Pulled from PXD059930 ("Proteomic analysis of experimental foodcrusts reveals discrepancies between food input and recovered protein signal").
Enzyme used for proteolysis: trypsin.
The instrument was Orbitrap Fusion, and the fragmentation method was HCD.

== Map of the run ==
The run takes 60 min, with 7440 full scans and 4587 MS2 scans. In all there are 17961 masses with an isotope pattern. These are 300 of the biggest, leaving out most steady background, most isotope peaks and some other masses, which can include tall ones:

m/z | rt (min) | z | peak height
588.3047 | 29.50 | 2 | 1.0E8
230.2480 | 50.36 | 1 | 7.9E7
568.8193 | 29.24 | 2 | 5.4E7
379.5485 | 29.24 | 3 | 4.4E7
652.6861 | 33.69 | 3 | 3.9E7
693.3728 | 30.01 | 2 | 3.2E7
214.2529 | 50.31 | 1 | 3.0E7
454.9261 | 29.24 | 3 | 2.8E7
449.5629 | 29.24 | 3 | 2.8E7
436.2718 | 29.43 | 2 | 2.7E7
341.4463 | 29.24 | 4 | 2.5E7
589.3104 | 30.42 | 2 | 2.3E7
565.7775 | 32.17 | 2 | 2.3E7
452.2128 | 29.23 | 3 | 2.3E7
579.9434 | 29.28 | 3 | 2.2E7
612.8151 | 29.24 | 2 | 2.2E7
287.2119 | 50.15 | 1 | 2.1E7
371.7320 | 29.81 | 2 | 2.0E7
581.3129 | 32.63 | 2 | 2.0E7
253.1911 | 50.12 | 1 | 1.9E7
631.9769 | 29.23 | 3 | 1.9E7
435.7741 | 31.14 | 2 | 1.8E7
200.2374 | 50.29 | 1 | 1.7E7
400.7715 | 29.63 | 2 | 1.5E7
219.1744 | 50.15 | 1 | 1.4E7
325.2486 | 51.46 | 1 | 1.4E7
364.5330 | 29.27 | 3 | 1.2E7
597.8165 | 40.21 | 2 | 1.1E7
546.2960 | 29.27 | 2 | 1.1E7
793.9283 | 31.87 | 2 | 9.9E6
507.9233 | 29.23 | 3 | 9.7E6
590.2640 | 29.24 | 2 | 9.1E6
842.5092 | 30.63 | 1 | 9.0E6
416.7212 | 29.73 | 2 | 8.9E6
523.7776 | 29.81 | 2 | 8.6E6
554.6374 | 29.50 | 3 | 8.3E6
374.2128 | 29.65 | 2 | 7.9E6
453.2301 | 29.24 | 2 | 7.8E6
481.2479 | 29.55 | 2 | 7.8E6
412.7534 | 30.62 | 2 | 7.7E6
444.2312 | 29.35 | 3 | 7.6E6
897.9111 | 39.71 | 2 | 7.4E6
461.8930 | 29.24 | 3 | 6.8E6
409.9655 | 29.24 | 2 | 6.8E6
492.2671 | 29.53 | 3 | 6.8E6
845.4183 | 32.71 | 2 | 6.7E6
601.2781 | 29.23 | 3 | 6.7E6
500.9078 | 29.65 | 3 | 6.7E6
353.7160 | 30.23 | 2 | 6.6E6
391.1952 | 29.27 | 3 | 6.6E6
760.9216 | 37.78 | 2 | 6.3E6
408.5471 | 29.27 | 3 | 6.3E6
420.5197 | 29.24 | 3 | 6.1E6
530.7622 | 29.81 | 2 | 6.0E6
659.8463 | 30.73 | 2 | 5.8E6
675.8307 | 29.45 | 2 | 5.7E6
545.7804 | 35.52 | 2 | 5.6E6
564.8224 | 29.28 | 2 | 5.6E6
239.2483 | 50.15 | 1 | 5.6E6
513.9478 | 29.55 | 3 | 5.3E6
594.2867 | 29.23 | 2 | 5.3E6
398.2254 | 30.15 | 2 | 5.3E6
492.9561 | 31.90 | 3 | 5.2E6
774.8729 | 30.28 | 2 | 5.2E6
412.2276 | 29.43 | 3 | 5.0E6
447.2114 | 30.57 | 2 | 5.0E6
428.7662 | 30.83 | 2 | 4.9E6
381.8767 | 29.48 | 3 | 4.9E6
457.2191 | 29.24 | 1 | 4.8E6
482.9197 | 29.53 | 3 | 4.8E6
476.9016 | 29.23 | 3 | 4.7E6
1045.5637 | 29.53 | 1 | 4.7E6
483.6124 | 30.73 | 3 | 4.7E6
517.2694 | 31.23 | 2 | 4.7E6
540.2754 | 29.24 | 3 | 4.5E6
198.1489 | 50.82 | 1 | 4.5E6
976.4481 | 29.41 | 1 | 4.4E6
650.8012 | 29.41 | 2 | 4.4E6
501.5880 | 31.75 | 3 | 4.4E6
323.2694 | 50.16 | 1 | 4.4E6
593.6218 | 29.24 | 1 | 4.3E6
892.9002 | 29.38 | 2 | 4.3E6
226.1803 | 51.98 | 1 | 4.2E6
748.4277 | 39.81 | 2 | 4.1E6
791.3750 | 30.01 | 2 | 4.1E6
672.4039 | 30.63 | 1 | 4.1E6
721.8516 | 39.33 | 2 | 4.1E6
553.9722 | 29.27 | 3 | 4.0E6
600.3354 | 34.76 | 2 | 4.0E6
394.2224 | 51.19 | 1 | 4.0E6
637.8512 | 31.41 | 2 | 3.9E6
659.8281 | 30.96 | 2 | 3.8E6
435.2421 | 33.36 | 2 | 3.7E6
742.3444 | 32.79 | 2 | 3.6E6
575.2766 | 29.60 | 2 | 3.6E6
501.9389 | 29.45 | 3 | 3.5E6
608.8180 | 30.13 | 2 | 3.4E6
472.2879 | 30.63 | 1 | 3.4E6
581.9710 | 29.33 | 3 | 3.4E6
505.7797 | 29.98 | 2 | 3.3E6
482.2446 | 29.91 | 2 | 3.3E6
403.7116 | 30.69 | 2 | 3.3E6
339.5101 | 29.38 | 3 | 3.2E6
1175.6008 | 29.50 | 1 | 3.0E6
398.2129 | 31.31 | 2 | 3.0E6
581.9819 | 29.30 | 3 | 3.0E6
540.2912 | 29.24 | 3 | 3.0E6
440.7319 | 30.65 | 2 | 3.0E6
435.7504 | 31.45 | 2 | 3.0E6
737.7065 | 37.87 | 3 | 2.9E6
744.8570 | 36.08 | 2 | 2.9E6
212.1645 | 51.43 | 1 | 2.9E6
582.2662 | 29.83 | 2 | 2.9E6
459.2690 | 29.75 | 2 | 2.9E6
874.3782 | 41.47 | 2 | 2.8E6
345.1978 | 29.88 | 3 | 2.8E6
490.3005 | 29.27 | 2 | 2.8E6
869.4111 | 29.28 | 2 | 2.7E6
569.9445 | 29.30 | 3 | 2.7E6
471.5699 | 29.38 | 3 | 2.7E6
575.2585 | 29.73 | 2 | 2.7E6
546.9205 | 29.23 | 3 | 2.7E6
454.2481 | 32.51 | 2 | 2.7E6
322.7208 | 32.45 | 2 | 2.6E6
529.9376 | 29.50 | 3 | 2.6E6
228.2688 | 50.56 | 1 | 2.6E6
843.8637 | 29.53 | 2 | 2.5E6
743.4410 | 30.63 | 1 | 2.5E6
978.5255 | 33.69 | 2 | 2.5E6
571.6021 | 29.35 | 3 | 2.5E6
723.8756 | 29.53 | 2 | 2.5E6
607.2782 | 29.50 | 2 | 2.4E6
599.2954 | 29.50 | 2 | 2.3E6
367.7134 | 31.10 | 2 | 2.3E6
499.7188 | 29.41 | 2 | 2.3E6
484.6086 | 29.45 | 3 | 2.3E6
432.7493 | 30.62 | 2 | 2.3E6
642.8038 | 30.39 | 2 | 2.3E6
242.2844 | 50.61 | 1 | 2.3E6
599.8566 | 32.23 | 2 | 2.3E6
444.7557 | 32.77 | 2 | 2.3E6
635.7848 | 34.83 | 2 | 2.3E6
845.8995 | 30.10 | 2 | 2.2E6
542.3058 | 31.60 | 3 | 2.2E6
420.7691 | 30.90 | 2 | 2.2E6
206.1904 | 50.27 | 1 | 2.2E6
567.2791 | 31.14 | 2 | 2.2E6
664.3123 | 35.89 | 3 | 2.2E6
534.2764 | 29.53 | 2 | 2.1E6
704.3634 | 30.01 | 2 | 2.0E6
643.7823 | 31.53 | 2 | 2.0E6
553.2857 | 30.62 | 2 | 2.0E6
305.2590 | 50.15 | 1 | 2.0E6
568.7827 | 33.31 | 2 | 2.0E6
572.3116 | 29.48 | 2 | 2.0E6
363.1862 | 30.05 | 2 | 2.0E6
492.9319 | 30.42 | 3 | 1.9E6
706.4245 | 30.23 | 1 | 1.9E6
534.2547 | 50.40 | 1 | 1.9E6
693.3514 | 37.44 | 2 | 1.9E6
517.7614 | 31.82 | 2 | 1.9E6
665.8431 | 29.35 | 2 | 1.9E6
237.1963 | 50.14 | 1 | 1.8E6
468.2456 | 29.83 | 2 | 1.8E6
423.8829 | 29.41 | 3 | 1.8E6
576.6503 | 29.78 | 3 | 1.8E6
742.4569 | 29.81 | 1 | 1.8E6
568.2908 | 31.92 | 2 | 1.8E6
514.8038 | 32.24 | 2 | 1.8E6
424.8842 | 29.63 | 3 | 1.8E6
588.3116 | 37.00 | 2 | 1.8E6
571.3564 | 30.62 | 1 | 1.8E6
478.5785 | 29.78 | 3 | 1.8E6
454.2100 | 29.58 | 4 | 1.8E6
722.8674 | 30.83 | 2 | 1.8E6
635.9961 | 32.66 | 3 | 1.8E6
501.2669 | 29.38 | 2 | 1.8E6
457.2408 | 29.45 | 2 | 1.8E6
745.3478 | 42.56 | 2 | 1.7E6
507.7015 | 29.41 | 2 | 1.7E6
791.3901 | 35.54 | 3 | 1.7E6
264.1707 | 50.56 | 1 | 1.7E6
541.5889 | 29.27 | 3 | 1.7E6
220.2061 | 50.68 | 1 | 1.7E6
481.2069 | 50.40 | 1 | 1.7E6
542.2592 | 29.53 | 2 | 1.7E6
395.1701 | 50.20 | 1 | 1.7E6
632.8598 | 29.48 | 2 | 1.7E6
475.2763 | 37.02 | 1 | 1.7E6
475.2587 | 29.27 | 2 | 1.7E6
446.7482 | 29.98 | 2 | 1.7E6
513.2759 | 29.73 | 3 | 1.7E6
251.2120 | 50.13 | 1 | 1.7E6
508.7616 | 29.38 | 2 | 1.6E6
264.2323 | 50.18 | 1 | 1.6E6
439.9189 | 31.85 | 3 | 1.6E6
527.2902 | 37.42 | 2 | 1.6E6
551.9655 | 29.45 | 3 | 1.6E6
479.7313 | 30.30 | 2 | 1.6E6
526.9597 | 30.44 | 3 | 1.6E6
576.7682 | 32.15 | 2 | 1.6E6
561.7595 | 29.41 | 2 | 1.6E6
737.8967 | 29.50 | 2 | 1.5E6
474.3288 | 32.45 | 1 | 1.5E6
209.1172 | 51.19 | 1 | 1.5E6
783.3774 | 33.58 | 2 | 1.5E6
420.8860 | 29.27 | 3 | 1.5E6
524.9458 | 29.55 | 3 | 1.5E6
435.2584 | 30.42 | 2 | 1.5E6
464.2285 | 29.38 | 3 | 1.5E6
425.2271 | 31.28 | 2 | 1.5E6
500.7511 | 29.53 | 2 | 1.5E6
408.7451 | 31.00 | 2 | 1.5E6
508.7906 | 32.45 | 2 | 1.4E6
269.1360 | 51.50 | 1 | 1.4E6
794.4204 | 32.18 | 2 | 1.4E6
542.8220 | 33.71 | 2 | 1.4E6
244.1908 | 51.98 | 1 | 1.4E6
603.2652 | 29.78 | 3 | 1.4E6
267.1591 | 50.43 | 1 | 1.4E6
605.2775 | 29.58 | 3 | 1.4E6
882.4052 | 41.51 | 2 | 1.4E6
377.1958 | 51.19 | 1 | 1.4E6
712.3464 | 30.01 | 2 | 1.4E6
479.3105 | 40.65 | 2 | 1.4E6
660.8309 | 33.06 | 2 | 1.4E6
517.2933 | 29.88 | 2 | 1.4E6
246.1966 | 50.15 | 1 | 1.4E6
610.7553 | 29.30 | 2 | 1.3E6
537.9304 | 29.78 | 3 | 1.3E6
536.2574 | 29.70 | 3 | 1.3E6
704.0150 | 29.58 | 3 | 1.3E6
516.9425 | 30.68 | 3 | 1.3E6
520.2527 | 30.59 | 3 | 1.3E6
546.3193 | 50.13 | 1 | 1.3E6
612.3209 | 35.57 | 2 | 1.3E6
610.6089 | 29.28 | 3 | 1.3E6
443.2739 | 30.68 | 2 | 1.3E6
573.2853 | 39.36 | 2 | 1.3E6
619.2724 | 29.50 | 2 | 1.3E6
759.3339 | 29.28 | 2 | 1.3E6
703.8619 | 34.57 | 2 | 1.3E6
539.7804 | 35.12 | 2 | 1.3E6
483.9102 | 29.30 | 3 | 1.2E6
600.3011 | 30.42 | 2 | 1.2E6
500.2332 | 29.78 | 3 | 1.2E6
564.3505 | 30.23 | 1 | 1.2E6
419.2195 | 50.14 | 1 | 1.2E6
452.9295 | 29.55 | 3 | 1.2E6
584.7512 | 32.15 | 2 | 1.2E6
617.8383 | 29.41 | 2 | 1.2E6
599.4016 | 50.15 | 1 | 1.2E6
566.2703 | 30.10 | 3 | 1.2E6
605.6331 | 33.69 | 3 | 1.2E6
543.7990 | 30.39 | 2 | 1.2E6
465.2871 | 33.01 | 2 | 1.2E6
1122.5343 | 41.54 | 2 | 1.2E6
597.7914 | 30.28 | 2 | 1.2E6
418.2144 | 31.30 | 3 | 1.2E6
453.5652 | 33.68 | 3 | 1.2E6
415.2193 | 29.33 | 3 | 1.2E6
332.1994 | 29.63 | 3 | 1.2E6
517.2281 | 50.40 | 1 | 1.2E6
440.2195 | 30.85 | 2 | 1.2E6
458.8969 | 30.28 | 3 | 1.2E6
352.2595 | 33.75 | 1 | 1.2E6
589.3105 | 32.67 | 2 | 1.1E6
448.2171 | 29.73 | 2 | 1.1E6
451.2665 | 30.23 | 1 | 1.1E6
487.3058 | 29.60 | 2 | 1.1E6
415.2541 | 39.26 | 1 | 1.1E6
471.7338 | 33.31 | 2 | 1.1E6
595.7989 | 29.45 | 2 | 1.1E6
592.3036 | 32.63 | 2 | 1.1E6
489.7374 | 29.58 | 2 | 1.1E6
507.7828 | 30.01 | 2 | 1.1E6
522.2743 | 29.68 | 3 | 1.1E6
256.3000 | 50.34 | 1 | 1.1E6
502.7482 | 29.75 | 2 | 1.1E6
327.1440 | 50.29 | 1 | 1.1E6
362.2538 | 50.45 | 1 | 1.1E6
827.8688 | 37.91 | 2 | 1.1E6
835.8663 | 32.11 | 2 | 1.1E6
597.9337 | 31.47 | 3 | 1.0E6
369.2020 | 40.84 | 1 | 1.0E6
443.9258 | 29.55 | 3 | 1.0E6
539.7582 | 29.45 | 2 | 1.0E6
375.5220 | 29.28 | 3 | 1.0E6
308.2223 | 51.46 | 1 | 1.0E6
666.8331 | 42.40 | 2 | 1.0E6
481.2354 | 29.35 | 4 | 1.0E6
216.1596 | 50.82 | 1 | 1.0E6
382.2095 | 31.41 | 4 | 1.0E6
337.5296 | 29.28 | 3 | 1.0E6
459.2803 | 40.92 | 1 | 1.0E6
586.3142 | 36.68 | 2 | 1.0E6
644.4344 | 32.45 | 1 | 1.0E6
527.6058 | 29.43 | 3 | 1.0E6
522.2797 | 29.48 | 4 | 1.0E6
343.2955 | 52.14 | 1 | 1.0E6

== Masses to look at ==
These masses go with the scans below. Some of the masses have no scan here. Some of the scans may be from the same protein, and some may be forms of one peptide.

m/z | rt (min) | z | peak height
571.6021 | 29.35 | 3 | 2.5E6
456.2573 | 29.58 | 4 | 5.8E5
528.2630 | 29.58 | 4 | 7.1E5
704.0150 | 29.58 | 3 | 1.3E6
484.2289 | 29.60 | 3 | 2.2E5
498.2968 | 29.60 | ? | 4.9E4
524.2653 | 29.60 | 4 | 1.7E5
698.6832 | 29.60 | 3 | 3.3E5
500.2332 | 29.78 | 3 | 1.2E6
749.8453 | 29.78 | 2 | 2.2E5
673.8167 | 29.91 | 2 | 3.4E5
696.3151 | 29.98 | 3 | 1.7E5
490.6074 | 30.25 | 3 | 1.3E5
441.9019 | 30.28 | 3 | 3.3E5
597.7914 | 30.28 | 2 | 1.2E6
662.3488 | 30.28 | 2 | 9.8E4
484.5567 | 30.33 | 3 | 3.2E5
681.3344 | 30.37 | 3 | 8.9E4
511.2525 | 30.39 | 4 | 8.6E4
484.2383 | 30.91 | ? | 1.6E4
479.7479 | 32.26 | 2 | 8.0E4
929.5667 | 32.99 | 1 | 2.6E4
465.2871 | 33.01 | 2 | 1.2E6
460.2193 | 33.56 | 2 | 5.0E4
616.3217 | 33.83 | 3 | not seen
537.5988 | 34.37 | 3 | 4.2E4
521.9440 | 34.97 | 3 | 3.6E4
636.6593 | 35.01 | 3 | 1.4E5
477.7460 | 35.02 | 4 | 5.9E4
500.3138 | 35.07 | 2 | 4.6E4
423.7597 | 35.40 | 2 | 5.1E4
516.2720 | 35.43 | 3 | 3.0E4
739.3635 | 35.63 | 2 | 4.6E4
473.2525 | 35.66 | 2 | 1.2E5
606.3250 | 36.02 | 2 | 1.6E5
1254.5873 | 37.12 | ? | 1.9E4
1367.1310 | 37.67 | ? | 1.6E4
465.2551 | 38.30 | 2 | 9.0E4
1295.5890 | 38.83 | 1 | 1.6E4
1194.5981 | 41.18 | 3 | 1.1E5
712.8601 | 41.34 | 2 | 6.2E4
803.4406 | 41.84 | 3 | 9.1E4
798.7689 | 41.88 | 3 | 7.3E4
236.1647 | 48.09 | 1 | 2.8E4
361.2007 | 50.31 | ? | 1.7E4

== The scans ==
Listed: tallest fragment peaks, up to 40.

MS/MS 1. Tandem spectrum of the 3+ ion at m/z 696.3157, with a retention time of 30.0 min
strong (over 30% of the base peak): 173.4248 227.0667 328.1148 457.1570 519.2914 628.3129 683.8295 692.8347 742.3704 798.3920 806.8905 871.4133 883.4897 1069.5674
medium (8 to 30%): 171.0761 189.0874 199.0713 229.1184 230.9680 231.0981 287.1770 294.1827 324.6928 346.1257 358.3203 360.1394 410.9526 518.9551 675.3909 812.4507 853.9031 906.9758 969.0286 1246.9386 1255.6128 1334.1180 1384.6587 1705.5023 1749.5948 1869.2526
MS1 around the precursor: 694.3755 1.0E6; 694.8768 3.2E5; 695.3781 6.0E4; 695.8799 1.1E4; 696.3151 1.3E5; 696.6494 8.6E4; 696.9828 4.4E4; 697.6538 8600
Annotation: 294.1827 y2 | 519.2914 y4 | 675.3909 y5 | 812.4507 y6 | 883.4897 y7 | 1069.5674 y9 | 1255.6128 y11 | 628.3129 y11^2+ | 1384.6587 y12 | 692.8347 y12^2+ | 742.3704 y13^2+ | 806.8905 y14^2+ | 871.4133 y15^2+ | 346.1257 b3 | 683.8295 y12-H2O^2+ | 227.0667 b2-H2O | 328.1148 b3-H2O | 457.1570 b4-H2O | 229.1184 internal EV | 231.0981 internal TE | 360.1394 internal TEE
Likeliest peptide: (ac)-SDTEEVEGEGEAHRPQFK
Confidence in the match: 99%
Source protein: Fast myotomal muscle troponin-T isoform X1 (LOC100136357, B5DGZ6, Salmo salar)

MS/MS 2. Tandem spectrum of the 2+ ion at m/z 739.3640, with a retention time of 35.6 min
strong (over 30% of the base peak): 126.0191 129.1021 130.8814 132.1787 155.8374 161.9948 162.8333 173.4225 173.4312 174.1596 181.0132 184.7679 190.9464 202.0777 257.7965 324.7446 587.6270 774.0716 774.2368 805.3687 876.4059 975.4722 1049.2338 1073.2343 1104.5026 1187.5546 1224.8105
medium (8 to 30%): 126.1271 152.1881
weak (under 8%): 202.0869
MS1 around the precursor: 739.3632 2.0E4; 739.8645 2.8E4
Annotation: 805.3687 y7 | 876.4059 y8 | 975.4722 y9 | 1104.5026 y10 | 1187.5546 y11-CH4SO
Likeliest peptide: IIM(ox)EVASDLEDAR
Confidence in the match: 90%
Source protein: AMP deaminase (ampd1, B5DFU7, Salmo salar)

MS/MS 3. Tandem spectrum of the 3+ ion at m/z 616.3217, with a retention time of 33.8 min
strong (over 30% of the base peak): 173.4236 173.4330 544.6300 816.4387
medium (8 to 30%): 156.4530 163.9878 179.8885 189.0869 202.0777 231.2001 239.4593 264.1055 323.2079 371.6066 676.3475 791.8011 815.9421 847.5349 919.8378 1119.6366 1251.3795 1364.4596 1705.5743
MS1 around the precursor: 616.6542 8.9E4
Annotation: no assignments
Likeliest peptide: none found

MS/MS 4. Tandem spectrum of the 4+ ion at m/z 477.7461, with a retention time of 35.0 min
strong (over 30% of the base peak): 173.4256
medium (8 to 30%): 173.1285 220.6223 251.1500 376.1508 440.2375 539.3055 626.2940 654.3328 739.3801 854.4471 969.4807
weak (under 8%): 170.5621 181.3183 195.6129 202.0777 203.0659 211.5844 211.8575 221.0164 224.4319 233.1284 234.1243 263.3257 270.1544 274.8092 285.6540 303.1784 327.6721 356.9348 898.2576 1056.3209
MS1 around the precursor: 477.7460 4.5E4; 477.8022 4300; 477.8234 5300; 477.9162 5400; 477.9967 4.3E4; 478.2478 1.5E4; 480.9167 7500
Annotation: 303.1784 y3 | 440.2375 y4 | 220.6223 y4^2+ | 539.3055 y5 | 270.1544 y5^2+ | 654.3328 y6 | 327.6721 y6^2+ | 854.4471 y8 | 969.4807 y9 | 251.1500 b2 | 626.2940 b5 | 739.3801 b6 | 376.1508 internal PYD
Likeliest peptide: LHPYDLTVDSLDVHAGR
Confidence in the match: 99%
Source protein: AMP deaminase (ampd1, B5DFU7, Salmo salar)

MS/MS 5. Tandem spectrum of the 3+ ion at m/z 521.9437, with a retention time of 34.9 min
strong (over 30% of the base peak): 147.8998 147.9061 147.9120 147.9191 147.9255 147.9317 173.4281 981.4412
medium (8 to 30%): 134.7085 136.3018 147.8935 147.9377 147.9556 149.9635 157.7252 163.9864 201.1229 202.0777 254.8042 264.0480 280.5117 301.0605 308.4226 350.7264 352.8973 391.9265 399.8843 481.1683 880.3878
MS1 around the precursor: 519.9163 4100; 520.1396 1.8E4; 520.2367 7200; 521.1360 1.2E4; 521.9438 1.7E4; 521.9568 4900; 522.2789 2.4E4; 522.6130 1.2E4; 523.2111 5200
Annotation: no assignments
Likeliest peptide: unknown

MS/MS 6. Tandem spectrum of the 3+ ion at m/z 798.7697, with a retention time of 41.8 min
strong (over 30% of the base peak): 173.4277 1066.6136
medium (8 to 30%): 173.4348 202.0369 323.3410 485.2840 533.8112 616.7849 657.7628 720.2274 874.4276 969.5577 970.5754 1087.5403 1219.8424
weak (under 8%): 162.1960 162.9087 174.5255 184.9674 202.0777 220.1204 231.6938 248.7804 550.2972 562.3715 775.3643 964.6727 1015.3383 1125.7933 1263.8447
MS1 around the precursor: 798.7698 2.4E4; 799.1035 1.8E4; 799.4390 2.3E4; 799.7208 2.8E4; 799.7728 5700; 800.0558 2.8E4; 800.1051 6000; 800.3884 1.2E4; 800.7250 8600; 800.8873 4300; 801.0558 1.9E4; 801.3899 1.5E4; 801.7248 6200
Annotation: 969.5577 y9 | 485.2840 y9^2+ | 1066.6136 y10 | 533.8112 y10^2+ | 550.2972 b7 | 1087.5403 b12
Likeliest peptide: AAAPAPAPEPDVVAAPPPLDLSTVK
Confidence in the match: 60%
Source protein: Myosin light chain 1-1 (LOC100194662, B5DH12, Salmo salar), if the peptide is right

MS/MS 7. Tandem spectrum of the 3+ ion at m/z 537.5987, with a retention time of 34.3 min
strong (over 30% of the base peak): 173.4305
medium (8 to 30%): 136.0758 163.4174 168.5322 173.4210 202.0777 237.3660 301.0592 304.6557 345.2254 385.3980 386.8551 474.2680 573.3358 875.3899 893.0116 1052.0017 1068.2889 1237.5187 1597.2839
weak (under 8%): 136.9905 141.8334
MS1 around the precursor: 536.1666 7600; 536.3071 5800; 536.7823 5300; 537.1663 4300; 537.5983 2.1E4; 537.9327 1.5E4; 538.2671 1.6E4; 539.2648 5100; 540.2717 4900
Annotation: 345.2254 y3 | 474.2680 y4 | 573.3358 y5 | 875.3899 b8 | 136.0758 immonium Y
Likeliest peptide: PNKGTFDDYVEGLR
Confidence in the match: 90%
Source protein: Myosin light chain 1-1 (LOC100194662, B5DH12, Salmo salar)

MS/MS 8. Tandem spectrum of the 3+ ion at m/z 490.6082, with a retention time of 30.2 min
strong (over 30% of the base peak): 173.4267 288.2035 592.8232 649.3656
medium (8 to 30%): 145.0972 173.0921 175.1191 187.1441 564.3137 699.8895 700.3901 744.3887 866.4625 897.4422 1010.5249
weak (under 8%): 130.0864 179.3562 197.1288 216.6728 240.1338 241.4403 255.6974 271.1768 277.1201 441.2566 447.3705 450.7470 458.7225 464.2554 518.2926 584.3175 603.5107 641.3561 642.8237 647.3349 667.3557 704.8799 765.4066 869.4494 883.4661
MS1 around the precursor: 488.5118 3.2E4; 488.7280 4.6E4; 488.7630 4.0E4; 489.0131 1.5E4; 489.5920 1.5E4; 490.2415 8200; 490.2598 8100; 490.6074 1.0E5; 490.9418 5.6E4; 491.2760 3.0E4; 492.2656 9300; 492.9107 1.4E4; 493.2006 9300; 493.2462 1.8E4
Annotation: 175.1191 y1 | 288.2035 y2 | 518.2926 y4 | 647.3349 y5 | 744.3887 y6 | 450.7470 y7^2+ | 564.3137 y9^2+ | 592.8232 y10^2+ | 649.3656 y11^2+ | 699.8895 y12^2+ | 173.0921 b2 | 271.1768 y2-NH3 | 883.4661 y7-NH3 | 145.0972 a2 | 441.2566 internal GNIR
Likeliest peptide: ATIGNIRPETEIR
Confidence in the match: 99%
Source protein: Myomesin 1a (Skelemin) (myom1a, A0ABM3EGU9, Salmo salar)

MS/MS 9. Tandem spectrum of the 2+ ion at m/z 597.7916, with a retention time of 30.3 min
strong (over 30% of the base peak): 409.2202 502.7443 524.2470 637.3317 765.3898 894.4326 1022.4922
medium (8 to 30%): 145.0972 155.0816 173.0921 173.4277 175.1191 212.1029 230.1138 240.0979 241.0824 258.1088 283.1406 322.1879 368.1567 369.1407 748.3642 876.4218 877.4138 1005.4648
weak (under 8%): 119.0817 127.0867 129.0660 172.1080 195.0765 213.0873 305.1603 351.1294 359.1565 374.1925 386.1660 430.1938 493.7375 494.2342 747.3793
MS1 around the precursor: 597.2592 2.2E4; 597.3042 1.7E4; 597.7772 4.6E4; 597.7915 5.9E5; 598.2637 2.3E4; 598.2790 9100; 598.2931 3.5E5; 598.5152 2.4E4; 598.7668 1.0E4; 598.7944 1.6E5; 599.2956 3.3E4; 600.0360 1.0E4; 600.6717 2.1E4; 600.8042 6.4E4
Annotation: 175.1191 y1 | 322.1879 y2 | 409.2202 y3 | 524.2470 y4 | 637.3317 y5 | 765.3898 y6 | 894.4326 y7 | 1022.4922 y8 | 173.0921 b2 | 430.1938 b4 | 305.1603 y2-NH3 | 747.3793 y6-H2O | 748.3642 y6-NH3 | 374.1925 y6-H2O^2+ | 876.4218 y7-H2O | 877.4138 y7-NH3 | 1005.4648 y8-NH3 | 502.7443 y8-H2O^2+ | 155.0816 b2-H2O | 283.1406 b3-H2O | 145.0972 a2 | 212.1029 internal TQ-H2O | 230.1138 internal TQ | 240.0979 internal QE-H2O | 258.1088 internal QE | 359.1565 internal TQE | 368.1567 internal QEQ-H2O | 386.1660 internal QEQ
Likeliest peptide: ATQEQIDSFR
Confidence in the match: 99%
Source protein: Phosphoglycerate kinase (pgk1, B5DFX8, Salmo salar)

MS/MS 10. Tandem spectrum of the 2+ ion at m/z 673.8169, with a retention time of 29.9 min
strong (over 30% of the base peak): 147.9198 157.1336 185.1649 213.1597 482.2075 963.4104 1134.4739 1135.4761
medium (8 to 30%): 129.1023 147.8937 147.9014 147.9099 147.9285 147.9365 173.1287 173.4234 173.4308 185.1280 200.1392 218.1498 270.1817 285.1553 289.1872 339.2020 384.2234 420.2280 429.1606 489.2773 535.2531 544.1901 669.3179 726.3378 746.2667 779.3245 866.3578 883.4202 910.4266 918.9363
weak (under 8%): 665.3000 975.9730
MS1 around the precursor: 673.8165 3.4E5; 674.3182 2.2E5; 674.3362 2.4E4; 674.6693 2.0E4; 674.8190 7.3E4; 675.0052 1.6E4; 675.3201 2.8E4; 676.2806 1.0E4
Annotation: 218.1498 y2 | 289.1872 y3 | 420.2280 y4 | 535.2531 y5 | 779.3245 y7 | 866.3578 y8 | 963.4104 y9 | 482.2075 y9^2+ | 1134.4739 y11 | 213.1597 b2 | 270.1817 b3 | 384.2234 b4 | 129.1023 y1-H2O | 200.1392 y2-H2O | 185.1649 a2 | 665.3000 p-NH3^2+ | 285.1553 internal LGN | 429.1606 internal PSDE | 544.1901 internal PSDED | 1135.4761 y11 iso1
Likeliest peptide: VLGNPSDEDMAAK
Confidence in the match: 99%
Source protein: Myosin light chain 1-1 (LOC100194662, B5DH12, Salmo salar)

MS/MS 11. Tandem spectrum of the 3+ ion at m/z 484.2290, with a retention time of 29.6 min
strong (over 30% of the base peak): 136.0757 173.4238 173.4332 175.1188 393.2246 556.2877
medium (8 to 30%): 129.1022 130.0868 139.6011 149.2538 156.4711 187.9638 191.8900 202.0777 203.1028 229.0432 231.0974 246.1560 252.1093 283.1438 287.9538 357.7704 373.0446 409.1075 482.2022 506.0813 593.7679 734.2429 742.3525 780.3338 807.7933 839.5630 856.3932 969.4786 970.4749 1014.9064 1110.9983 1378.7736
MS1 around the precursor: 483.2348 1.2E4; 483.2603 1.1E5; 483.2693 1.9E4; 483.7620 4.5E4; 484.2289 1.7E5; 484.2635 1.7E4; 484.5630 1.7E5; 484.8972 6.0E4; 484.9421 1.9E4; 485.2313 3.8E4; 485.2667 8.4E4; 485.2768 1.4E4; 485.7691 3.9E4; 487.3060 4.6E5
Annotation: 175.1188 y1 | 246.1560 y2 | 393.2246 y3 | 556.2877 y4 | 742.3525 y6 | 856.3932 y7 | 969.4786 y8 | 231.0974 b2 | 482.2022 b4 | 203.1028 a2 | 252.1093 internal NH | 136.0757 immonium Y
Likeliest peptide: TENHINGEYFAR
Confidence in the match: 99%
Source protein: AMP deaminase (ampd1, B5DFU7, Salmo salar)

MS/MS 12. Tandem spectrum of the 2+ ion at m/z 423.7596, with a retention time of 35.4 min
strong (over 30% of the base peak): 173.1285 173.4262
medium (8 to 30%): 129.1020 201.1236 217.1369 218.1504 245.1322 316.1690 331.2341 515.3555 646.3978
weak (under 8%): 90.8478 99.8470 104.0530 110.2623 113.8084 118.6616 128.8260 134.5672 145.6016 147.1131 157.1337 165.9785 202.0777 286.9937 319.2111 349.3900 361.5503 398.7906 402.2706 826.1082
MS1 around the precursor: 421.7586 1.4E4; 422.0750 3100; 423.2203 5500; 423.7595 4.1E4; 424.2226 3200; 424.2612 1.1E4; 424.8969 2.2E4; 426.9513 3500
Annotation: 147.1131 y1 | 218.1504 y2 | 331.2341 y3 | 402.2706 y4 | 515.3555 y5 | 646.3978 y6 | 201.1236 b2 | 129.1020 y1-H2O | 173.1285 a2 | 217.1369 internal LM-CO | 245.1322 internal LM | 316.1690 internal MLA | 104.0530 immonium M
Likeliest peptide: SLMLAIAK
Confidence in the match: 99%
Source protein: Troponin I (LOC100136571, O13095, Salmo salar)

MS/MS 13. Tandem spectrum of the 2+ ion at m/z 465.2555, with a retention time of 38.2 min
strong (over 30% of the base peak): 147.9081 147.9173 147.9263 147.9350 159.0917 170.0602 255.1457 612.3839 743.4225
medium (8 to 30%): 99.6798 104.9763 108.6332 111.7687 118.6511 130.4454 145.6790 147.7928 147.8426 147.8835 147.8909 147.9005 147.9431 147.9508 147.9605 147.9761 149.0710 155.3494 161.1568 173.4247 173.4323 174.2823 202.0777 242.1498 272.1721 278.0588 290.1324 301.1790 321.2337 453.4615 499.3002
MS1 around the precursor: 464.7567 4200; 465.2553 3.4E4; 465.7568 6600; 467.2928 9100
Annotation: 272.1721 y2 | 499.3002 y4 | 612.3839 y5 | 743.4225 y6 | 255.1457 y2-NH3 | 290.1324 a2 | 159.0917 immonium W
Likeliest peptide: WMIQVPR
Confidence in the match: 95%
Source protein: AMP deaminase (ampd1, B5DFU7, Salmo salar)

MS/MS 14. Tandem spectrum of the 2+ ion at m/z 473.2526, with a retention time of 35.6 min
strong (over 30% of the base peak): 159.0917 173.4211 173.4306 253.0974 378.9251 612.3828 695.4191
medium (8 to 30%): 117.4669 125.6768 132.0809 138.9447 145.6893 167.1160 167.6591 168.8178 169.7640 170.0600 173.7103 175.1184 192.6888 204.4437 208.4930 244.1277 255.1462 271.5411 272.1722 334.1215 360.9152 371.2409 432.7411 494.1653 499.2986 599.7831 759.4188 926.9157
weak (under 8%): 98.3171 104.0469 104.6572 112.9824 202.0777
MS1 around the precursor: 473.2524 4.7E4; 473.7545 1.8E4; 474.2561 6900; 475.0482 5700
Against scan 13, the neutral mass is about 15.99 Da heavier. The peaks in common include that scan's y2, y4 and y5. Shifted by that mass: that scan's y6 to 759.4188.
Annotation: 175.1184 y1 | 272.1722 y2 | 371.2409 y3 | 499.2986 y4 | 612.3828 y5 | 759.4188 y6 | 334.1215 b2 | 255.1462 y2-NH3 | 695.4191 y6-CH4SO | 159.0917 immonium W
Likeliest peptide: WM(ox)IQVPR
Confidence in the match: 99%
Source protein: AMP deaminase (ampd1, B5DFU7, Salmo salar)

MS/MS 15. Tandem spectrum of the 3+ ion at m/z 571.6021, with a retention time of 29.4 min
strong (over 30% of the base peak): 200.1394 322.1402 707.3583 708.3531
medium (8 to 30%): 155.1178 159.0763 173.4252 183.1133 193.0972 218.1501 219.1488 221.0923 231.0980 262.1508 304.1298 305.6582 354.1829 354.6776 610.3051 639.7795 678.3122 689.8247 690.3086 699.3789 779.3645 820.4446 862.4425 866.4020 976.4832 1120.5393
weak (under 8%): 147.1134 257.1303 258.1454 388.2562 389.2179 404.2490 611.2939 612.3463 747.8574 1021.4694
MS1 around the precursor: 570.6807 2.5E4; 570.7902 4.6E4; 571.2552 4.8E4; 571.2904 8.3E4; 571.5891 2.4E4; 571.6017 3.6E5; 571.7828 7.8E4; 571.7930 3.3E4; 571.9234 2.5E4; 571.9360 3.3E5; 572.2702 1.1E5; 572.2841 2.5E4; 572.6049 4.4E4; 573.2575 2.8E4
Annotation: 147.1134 y1 | 388.2562 y3 | 612.3463 y5 | 699.3789 y6 | 862.4425 y7 | 976.4832 y8 | 1120.5393 y10 | 159.0763 b2 | 258.1454 y2-NH3
Likeliest peptide: SALSSM(ox)GSNYSSHLQK
Confidence in the match: 99%
Source protein: Fast myotomal muscle troponin-T isoform X1 (LOC100136357, B5DGZ6, Salmo salar)

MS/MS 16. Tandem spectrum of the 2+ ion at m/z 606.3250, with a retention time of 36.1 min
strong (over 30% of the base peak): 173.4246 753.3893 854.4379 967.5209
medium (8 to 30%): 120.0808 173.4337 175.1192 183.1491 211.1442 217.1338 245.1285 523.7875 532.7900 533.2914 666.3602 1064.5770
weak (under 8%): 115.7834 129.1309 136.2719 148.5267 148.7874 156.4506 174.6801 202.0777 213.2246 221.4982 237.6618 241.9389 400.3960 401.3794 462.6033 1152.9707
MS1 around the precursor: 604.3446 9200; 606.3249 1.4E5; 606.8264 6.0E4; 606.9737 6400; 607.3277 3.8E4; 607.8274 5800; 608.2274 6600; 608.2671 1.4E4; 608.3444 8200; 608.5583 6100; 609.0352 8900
Annotation: 175.1192 y1 | 666.3602 y5 | 753.3893 y6 | 854.4379 y7 | 967.5209 y8 | 1064.5770 y9 | 532.7900 y9^2+ | 245.1285 b2 | 523.7875 y9-H2O^2+ | 217.1338 a2 | 183.1491 internal PL-CO | 211.1442 internal PL | 120.0808 immonium F | 533.2914 y9^2+ iso1
Likeliest peptide: FPLTSSQYLR
Confidence in the match: 99%
Source protein: AMP deaminase (ampd1, B5DFU7, Salmo salar)

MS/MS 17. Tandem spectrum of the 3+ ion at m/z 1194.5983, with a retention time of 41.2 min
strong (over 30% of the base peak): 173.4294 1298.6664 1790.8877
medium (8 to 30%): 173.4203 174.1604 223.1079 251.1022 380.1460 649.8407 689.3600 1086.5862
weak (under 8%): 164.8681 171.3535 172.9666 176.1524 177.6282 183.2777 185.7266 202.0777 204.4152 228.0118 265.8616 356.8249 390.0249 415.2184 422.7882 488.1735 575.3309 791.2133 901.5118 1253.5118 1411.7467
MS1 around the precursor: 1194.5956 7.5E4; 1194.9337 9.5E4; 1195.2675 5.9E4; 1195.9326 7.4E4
Annotation: no assignments
Likeliest peptide: not identified

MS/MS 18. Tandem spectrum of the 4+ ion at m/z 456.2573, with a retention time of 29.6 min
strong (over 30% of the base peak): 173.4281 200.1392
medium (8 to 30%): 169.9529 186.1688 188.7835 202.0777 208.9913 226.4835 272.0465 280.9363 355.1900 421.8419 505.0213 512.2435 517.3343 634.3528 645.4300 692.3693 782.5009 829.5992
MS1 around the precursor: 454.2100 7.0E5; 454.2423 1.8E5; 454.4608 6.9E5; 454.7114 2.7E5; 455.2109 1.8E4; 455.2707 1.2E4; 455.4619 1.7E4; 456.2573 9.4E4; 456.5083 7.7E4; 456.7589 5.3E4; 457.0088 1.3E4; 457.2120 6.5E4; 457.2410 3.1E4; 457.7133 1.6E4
Annotation: 517.3343 y4 | 645.4300 y5 | 634.3528 y10^2+ | 692.3693 b6
Likeliest peptide: VLNIDHLNEEKLKEK
Confidence in the match: 90%
Source protein: Fast myotomal muscle troponin-T isoform X1 (LOC100136357, B5DGZ6, Salmo salar)

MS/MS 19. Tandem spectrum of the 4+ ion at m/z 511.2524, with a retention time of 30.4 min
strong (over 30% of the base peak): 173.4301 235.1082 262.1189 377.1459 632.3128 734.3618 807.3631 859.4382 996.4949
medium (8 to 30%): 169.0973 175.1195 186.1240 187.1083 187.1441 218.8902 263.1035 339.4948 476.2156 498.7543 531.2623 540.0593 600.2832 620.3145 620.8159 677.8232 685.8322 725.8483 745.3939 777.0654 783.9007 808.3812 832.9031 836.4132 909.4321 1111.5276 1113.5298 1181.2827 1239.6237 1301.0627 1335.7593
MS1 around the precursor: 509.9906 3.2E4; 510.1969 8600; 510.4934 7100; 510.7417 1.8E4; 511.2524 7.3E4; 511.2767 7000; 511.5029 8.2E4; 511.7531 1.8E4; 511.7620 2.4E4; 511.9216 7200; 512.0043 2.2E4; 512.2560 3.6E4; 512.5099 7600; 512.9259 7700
Annotation: 175.1195 y1 | 531.2623 y4 | 632.3128 y5 | 745.3939 y6 | 859.4382 y7 | 996.4949 y8 | 498.7543 y8^2+ | 1111.5276 y9 | 1239.6237 y10 | 620.3145 y10^2+ | 685.8322 y11^2+ | 734.3618 y12^2+ | 783.9007 y13^2+ | 476.2156 b4 | 725.8483 y12-NH3^2+ | 187.1083 a2 | 235.1082 internal DF-CO | 262.1189 internal FN | 263.1035 internal DF | 377.1459 internal DFN | 620.8159 y10^2+ iso1
Likeliest peptide: VDFNVPMKDHNITNNQR
Confidence in the match: 99%
Source protein: Phosphoglycerate kinase (pgk1, B5DFX8, Salmo salar)

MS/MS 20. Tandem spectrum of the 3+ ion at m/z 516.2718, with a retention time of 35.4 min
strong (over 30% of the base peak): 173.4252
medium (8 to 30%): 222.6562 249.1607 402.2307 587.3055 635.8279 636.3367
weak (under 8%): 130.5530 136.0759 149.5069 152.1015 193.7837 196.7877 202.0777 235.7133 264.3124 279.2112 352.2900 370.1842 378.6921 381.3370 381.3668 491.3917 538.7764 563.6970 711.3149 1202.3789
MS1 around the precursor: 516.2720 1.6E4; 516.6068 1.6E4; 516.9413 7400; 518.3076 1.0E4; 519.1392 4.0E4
Annotation: 222.6562 y3^2+ | 402.2307 y6^2+ | 538.7764 y9^2+ | 587.3055 y10^2+ | 635.8279 y11^2+ | 249.1607 a2 | 136.0759 immonium Y
Likeliest peptide: LYPPSADFPDLRR
Confidence in the match: 90%
Source protein: Creatine kinase S-type, mitochondrial (ckmt2, A0ABM3EQD8, Salmo salar)

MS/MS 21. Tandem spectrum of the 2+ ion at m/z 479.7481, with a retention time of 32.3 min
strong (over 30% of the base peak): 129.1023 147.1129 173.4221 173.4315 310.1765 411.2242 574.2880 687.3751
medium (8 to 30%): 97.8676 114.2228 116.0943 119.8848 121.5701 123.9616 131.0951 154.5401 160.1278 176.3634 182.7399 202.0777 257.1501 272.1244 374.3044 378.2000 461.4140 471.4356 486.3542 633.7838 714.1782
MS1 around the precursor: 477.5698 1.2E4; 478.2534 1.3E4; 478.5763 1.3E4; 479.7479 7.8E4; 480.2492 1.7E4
Annotation: 147.1129 y1 | 310.1765 y2 | 411.2242 y3 | 574.2880 y4 | 687.3751 y5 | 272.1244 b3 | 129.1023 y1-H2O | 378.2000 internal IYT
Likeliest peptide: DGVIYTYK
Confidence in the match: 99%
Source protein: AMP deaminase (ampd1, B5DFU7, Salmo salar)

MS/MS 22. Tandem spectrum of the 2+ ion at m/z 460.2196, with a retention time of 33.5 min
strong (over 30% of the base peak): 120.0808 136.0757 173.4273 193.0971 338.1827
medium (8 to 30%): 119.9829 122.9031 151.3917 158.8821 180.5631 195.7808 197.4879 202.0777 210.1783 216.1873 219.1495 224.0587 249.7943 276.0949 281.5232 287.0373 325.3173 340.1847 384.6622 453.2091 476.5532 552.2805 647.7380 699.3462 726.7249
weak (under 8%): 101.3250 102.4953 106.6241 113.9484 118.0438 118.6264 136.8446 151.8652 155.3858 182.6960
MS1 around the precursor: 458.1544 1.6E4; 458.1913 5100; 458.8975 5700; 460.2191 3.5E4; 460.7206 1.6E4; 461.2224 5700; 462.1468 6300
Annotation: 338.1827 y2 | 453.2091 y3 | 552.2805 y4 | 699.3462 y5 | 193.0971 a2 | 120.0808 immonium F | 136.0757 immonium Y
Likeliest peptide: GYFVDYR
Confidence in the match: 98%
Source protein: Myomesin 1a (Skelemin) (myom1a, A0ABM3EGU9, Salmo salar)

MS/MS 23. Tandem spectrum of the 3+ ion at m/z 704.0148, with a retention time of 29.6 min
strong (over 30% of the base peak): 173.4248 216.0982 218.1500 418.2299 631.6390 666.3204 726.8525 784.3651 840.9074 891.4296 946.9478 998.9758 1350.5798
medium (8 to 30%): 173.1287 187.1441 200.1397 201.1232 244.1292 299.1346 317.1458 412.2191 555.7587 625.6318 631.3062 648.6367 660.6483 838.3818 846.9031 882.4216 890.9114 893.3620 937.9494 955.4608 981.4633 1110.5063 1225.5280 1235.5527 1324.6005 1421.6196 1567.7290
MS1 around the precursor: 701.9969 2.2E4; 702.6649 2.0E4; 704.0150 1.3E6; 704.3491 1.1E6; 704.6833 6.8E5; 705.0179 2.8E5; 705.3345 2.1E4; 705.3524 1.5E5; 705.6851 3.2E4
Annotation: 218.1500 y2 | 418.2299 y4 | 981.4633 y8 | 1110.5063 y9 | 555.7587 y9^2+ | 1225.5280 y10 | 1324.6005 y11 | 726.8525 y12^2+ | 1567.7290 y13 | 784.3651 y13^2+ | 840.9074 y14^2+ | 891.4296 y15^2+ | 955.4608 y16^2+ | 998.9758 y17^2+ | 666.3204 y17^3+ | 201.1232 b2 | 846.9031 b14^2+ | 882.4216 b15^2+ | 946.9478 b16^2+ | 200.1397 y2-H2O | 412.2191 b4-H2O | 937.9494 b16-H2O^2+ | 173.1287 a2 | 216.0982 internal SQ | 244.1292 internal DK | 299.1346 internal SQT-H2O | 317.1458 internal SQT
Likeliest peptide: LSQTIDKVDEERYDAEAK
Confidence in the match: 99%
Source protein: Fast myotomal muscle troponin-I (LOC100136569, O13093, Salmo salar)

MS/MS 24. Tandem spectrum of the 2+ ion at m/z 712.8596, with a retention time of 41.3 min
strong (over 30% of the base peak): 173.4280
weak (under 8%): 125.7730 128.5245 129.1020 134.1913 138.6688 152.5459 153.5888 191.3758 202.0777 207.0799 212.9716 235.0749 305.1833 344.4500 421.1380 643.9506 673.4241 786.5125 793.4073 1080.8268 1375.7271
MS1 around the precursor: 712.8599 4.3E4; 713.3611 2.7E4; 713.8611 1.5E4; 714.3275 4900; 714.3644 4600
Annotation: 305.1833 y3 | 673.4241 y7 | 786.5125 y8 | 235.0749 b2 | 421.1380 b4 | 129.1020 y1-H2O | 207.0799 a2
Likeliest peptide: M(ox)SADAM(ox)LAALLGTK
Confidence in the match: 90%
Source protein: Fast myotomal muscle troponin-I (LOC100136569, O13093, Salmo salar)

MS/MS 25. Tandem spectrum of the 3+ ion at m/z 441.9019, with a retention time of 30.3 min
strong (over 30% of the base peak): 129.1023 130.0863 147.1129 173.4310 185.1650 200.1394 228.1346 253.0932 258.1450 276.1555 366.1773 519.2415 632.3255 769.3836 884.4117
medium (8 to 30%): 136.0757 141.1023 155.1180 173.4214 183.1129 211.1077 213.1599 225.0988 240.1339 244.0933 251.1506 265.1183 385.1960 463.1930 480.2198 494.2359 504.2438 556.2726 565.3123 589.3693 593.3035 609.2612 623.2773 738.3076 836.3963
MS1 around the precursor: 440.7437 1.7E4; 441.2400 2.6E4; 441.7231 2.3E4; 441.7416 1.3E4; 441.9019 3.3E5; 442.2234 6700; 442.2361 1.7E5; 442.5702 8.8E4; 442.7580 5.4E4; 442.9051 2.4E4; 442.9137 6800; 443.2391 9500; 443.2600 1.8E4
Annotation: 147.1129 y1 | 276.1555 y2 | 519.2415 y4 | 632.3255 y5 | 769.3836 y6 | 385.1960 y6^2+ | 884.4117 y7 | 556.2726 y9^2+ | 213.1599 b2 | 129.1023 y1-H2O | 130.0863 y1-NH3 | 258.1450 y2-H2O | 185.1650 a2 | 200.1394 internal LN-CO | 225.0988 internal DH-CO | 228.1346 internal LN | 244.0933 internal NE | 251.1506 internal HL | 253.0932 internal DH | 366.1773 internal IDH | 480.2198 internal NIDH | 494.2359 internal HLNE
Likeliest peptide: VLNIDHLNEEK
Confidence in the match: 99%
Source protein: Fast myotomal muscle troponin-T isoform X1 (LOC100136357, B5DGZ6, Salmo salar)

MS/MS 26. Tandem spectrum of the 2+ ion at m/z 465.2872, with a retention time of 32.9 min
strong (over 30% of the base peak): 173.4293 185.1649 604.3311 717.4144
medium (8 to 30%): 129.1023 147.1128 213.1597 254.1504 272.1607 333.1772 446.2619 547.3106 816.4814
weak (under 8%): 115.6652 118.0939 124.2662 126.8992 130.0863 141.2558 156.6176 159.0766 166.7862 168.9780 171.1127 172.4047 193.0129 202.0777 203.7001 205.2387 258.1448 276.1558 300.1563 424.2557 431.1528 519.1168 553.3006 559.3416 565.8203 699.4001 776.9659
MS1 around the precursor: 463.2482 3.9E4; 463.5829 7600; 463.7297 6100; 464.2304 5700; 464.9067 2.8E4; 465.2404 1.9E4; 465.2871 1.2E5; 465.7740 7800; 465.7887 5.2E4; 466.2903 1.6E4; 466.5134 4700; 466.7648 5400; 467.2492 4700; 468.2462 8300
Annotation: 147.1128 y1 | 276.1558 y2 | 333.1772 y3 | 446.2619 y4 | 547.3106 y5 | 604.3311 y6 | 717.4144 y7 | 816.4814 y8 | 213.1597 b2 | 129.1023 y1-H2O | 130.0863 y1-NH3 | 258.1448 y2-H2O | 699.4001 y7-H2O | 185.1649 a2 | 159.0766 internal GT | 171.1127 internal LG | 254.1504 internal LGT-H2O | 272.1607 internal LGT | 300.1563 internal LGE
Likeliest peptide: IVLGTLGEK
Confidence in the match: 99%
Source protein: Myosin light chain 1-1 (LOC100194662, B5DH12, Salmo salar)

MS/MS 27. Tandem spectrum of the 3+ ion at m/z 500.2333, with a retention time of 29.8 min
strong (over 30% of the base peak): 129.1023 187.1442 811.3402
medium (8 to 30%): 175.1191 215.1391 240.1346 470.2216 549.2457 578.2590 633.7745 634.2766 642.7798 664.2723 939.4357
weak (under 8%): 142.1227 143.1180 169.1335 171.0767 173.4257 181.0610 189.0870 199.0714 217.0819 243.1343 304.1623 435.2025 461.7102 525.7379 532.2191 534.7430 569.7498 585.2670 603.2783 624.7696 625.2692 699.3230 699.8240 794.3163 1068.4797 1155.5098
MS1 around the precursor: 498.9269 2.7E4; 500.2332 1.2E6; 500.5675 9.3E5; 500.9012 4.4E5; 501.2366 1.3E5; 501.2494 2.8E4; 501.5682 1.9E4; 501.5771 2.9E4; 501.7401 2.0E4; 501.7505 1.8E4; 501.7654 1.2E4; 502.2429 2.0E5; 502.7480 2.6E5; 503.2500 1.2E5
Annotation: 175.1191 y1 | 304.1623 y2 | 435.2025 y3 | 549.2457 y4 | 664.2723 y5 | 811.3402 y6 | 939.4357 y7 | 470.2216 y7^2+ | 1068.4797 y8 | 534.7430 y8^2+ | 1155.5098 y9 | 578.2590 y9^2+ | 642.7798 y10^2+ | 699.3230 y11^2+ | 215.1391 b2 | 532.2191 y4-NH3 | 794.3163 y6-NH3 | 461.7102 y7-NH3^2+ | 525.7379 y8-H2O^2+ | 569.7498 y9-NH3^2+ | 633.7745 y10-H2O^2+ | 187.1442 a2 | 189.0870 internal ES-CO | 199.0714 internal ES-H2O | 217.0819 internal ES | 243.1343 internal LE | 634.2766 y10-H2O^2+ iso1
Likeliest peptide: TLESEKFDNMER
Confidence in the match: 99%
Source protein: Fast myotomal muscle troponin-T isoform X1 (LOC100136357, B5DGZ6, Salmo salar)

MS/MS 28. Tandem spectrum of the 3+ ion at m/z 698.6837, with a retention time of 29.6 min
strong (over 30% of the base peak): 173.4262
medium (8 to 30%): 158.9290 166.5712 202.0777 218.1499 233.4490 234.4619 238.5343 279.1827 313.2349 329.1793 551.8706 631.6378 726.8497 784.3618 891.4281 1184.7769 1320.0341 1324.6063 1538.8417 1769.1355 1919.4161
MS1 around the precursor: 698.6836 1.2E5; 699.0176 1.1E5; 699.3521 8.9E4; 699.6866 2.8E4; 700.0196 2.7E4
Annotation: 218.1499 y2 | 1324.6063 y11 | 726.8497 y12^2+ | 784.3618 y13^2+ | 891.4281 y15^2+ | 329.1793 y3-H2O
Likeliest peptide: LAQTIDKVDEERYDAEAK
Confidence in the match: 90%
Source protein: Troponin I (LOC100136571, O13095, Salmo salar)

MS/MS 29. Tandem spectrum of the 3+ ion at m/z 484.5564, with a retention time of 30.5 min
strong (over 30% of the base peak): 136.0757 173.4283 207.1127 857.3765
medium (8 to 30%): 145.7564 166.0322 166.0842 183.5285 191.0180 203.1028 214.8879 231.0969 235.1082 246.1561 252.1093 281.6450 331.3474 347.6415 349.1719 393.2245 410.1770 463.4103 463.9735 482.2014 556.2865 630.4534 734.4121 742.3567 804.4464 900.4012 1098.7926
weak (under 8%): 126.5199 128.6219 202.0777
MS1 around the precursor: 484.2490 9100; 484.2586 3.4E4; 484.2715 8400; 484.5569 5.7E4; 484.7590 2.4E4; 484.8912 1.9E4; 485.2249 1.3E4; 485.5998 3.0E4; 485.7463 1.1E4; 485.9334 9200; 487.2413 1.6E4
Annotation: 246.1561 y2 | 393.2245 y3 | 556.2865 y4 | 742.3567 y6 | 857.3765 y7 | 231.0969 b2 | 482.2014 b4 | 203.1028 a2 | 252.1093 internal NH | 136.0757 immonium Y
Likeliest peptide: TENHIDGEYFAR
Confidence in the match: 99%
Source protein: AMP deaminase (ampd1, B5DFU7, Salmo salar) (or a close relative)

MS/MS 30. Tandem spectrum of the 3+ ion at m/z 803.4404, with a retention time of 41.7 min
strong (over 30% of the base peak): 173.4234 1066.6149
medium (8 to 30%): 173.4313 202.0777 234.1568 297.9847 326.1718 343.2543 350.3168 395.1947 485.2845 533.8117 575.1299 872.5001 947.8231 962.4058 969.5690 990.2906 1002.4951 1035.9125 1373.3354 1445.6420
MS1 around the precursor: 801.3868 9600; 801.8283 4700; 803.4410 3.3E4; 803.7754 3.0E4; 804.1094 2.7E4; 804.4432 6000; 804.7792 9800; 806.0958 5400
Annotation: 872.5001 y8 | 969.5690 y9 | 485.2845 y9^2+ | 1066.6149 y10 | 533.8117 y10^2+ | 1002.4951 b11 | 326.1718 internal PEV | 395.1947 internal PAPE
Likeliest peptide: AAAPAPAPEPEVVAAPPPLDLSTVK
Confidence in the match: 60%
Source protein: a variant or close relative of Myosin light chain 1-1 (LOC100194662, B5DH12, Salmo salar), if the peptide is right

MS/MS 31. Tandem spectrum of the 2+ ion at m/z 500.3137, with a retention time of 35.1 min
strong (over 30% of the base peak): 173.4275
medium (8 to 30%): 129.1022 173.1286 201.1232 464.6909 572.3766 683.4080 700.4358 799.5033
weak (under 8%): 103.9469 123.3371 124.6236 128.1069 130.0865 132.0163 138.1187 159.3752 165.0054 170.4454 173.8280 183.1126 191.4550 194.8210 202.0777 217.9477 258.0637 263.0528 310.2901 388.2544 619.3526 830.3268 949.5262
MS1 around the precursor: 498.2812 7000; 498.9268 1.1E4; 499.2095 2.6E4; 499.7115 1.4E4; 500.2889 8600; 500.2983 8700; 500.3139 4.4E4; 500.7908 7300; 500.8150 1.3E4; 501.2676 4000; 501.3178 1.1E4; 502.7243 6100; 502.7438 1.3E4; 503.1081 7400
Annotation: 388.2544 y4 | 572.3766 y6 | 700.4358 y7 | 799.5033 y8 | 201.1232 b2 | 683.4080 b7 | 129.1022 y1-H2O | 130.0865 y1-NH3 | 183.1126 b2-H2O | 173.1286 a2
Likeliest peptide: VTVQALAGLK
Confidence in the match: 99%
Source protein: Creatine kinase S-type, mitochondrial (ckmt2, A0ABM3EQD8, Salmo salar)

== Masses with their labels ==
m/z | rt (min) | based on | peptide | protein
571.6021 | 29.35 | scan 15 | SALSSM(ox)GSNYSSHLQK | Fast myotomal muscle troponin-T isoform X1 (B5DGZ6)
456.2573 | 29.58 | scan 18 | VLNIDHLNEEKLKEK | Fast myotomal muscle troponin-T isoform X1 (B5DGZ6)
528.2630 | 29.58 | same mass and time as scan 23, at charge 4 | LSQTIDKVDEERYDAEAK | Fast myotomal muscle troponin-I (O13093)
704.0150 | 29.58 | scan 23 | LSQTIDKVDEERYDAEAK | Fast myotomal muscle troponin-I (O13093)
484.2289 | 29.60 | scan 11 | TENHINGEYFAR | ampd1
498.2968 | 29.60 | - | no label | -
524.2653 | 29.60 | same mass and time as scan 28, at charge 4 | LAQTIDKVDEERYDAEAK | Troponin I (O13095)
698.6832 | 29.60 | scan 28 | LAQTIDKVDEERYDAEAK | Troponin I (O13095)
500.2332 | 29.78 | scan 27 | TLESEKFDNMER | Fast myotomal muscle troponin-T isoform X1 (B5DGZ6)
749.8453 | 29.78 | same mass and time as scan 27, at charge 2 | TLESEKFDNMER | Fast myotomal muscle troponin-T isoform X1 (B5DGZ6)
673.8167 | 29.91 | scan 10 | VLGNPSDEDMAAK | Myosin light chain 1-1 (B5DH12)
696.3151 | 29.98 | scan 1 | (ac)-SDTEEVEGEGEAHRPQFK | Fast myotomal muscle troponin-T isoform X1 (B5DGZ6)
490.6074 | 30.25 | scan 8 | ATIGNIRPETEIR | myom1a
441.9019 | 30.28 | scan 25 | VLNIDHLNEEK | Fast myotomal muscle troponin-T isoform X1 (B5DGZ6)
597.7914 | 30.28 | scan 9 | ATQEQIDSFR | pgk1
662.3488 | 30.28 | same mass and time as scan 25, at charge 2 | VLNIDHLNEEK | Fast myotomal muscle troponin-T isoform X1 (B5DGZ6)
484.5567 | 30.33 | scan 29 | TENHIDGEYFAR | ampd1 (or a close relative)
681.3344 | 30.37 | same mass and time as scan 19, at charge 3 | VDFNVPMKDHNITNNQR | pgk1
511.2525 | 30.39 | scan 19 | VDFNVPMKDHNITNNQR | pgk1
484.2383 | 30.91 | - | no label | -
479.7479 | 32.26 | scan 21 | DGVIYTYK | ampd1
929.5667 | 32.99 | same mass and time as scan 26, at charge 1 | IVLGTLGEK | Myosin light chain 1-1 (B5DH12)
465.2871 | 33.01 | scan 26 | IVLGTLGEK | Myosin light chain 1-1 (B5DH12)
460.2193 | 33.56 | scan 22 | GYFVDYR | myom1a
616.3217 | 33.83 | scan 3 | no label | -
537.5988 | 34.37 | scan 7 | PNKGTFDDYVEGLR | Myosin light chain 1-1 (B5DH12)
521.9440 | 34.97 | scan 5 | no label | -
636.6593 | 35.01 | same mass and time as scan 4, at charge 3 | LHPYDLTVDSLDVHAGR | ampd1
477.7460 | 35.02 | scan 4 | LHPYDLTVDSLDVHAGR | ampd1
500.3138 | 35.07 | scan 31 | VTVQALAGLK | ckmt2
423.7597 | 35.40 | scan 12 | SLMLAIAK | Troponin I (O13095)
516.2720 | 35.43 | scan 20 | LYPPSADFPDLRR | ckmt2
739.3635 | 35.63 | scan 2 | IIM(ox)EVASDLEDAR | ampd1
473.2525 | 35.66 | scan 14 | WM(ox)IQVPR | ampd1
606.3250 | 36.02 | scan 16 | FPLTSSQYLR | ampd1
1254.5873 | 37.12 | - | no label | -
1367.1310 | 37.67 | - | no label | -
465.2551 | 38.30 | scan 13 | WMIQVPR | ampd1
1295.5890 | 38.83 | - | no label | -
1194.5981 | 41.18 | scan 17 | no label | -
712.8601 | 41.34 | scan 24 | M(ox)SADAM(ox)LAALLGTK | Fast myotomal muscle troponin-I (O13093)
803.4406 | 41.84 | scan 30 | AAAPAPAPEPEVVAAPPPLDLSTVK (uncertain) | a variant or close relative of Myosin light chain 1-1 (B5DH12), if the peptide is right
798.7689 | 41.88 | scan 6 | AAAPAPAPEPDVVAAPPPLDLSTVK (uncertain) | Myosin light chain 1-1 (B5DH12), if the peptide is right
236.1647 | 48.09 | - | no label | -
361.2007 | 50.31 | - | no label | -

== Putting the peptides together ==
- Scans 1, 15, 18, 25 and 27: 5 peptides of Fast myotomal muscle troponin-T isoform X1 (LOC100136357, B5DGZ6, Salmo salar). These scans cover residues 2-19, 120-135, 161-175 and 185-196 of its 227 residues.
- Scans 2, 4, 11, 13, 14, 16, 21 and 29: 7 peptides of AMP deaminase (ampd1, B5DFU7, Salmo salar). These scans cover residues 151-160, 205-212, 344-360, 388-412 and 449-455 of its 740 residues. 1 of the peptides could also come from a close relative.
- Scans 7, 10 and 26: 3 peptides of Myosin light chain 1-1 (LOC100194662, B5DH12, Salmo salar). These scans cover residues 93-105, 123-136 and 153-161 of its 193 residues. Scans 6 and 30 may belong here too.
- Scans 8 and 22: 2 peptides of Myomesin 1a (Skelemin) (myom1a, A0ABM3EGU9, Salmo salar). These scans cover residues 771-777 and 1181-1193 of its 1480 residues.
- Scans 9 and 19: 2 peptides of Phosphoglycerate kinase (pgk1, B5DFX8, Salmo salar). These scans cover residues 23-39 and 142-151 of its 417 residues.
- Scans 12 and 28: 2 peptides of Troponin I (LOC100136571, O13095, Salmo salar). These scans cover residues 16-23 and 64-81 of its 172 residues.
- Scans 20 and 31: 2 peptides of Creatine kinase S-type, mitochondrial (ckmt2, A0ABM3EQD8, Salmo salar). These scans cover residues 46-58 and 219-228 of its 446 residues.
- Scans 23 and 24: 2 peptides of Fast myotomal muscle troponin-I (LOC100136569, O13093, Salmo salar). These scans cover residues 63-80 and 111-124 of its 172 residues.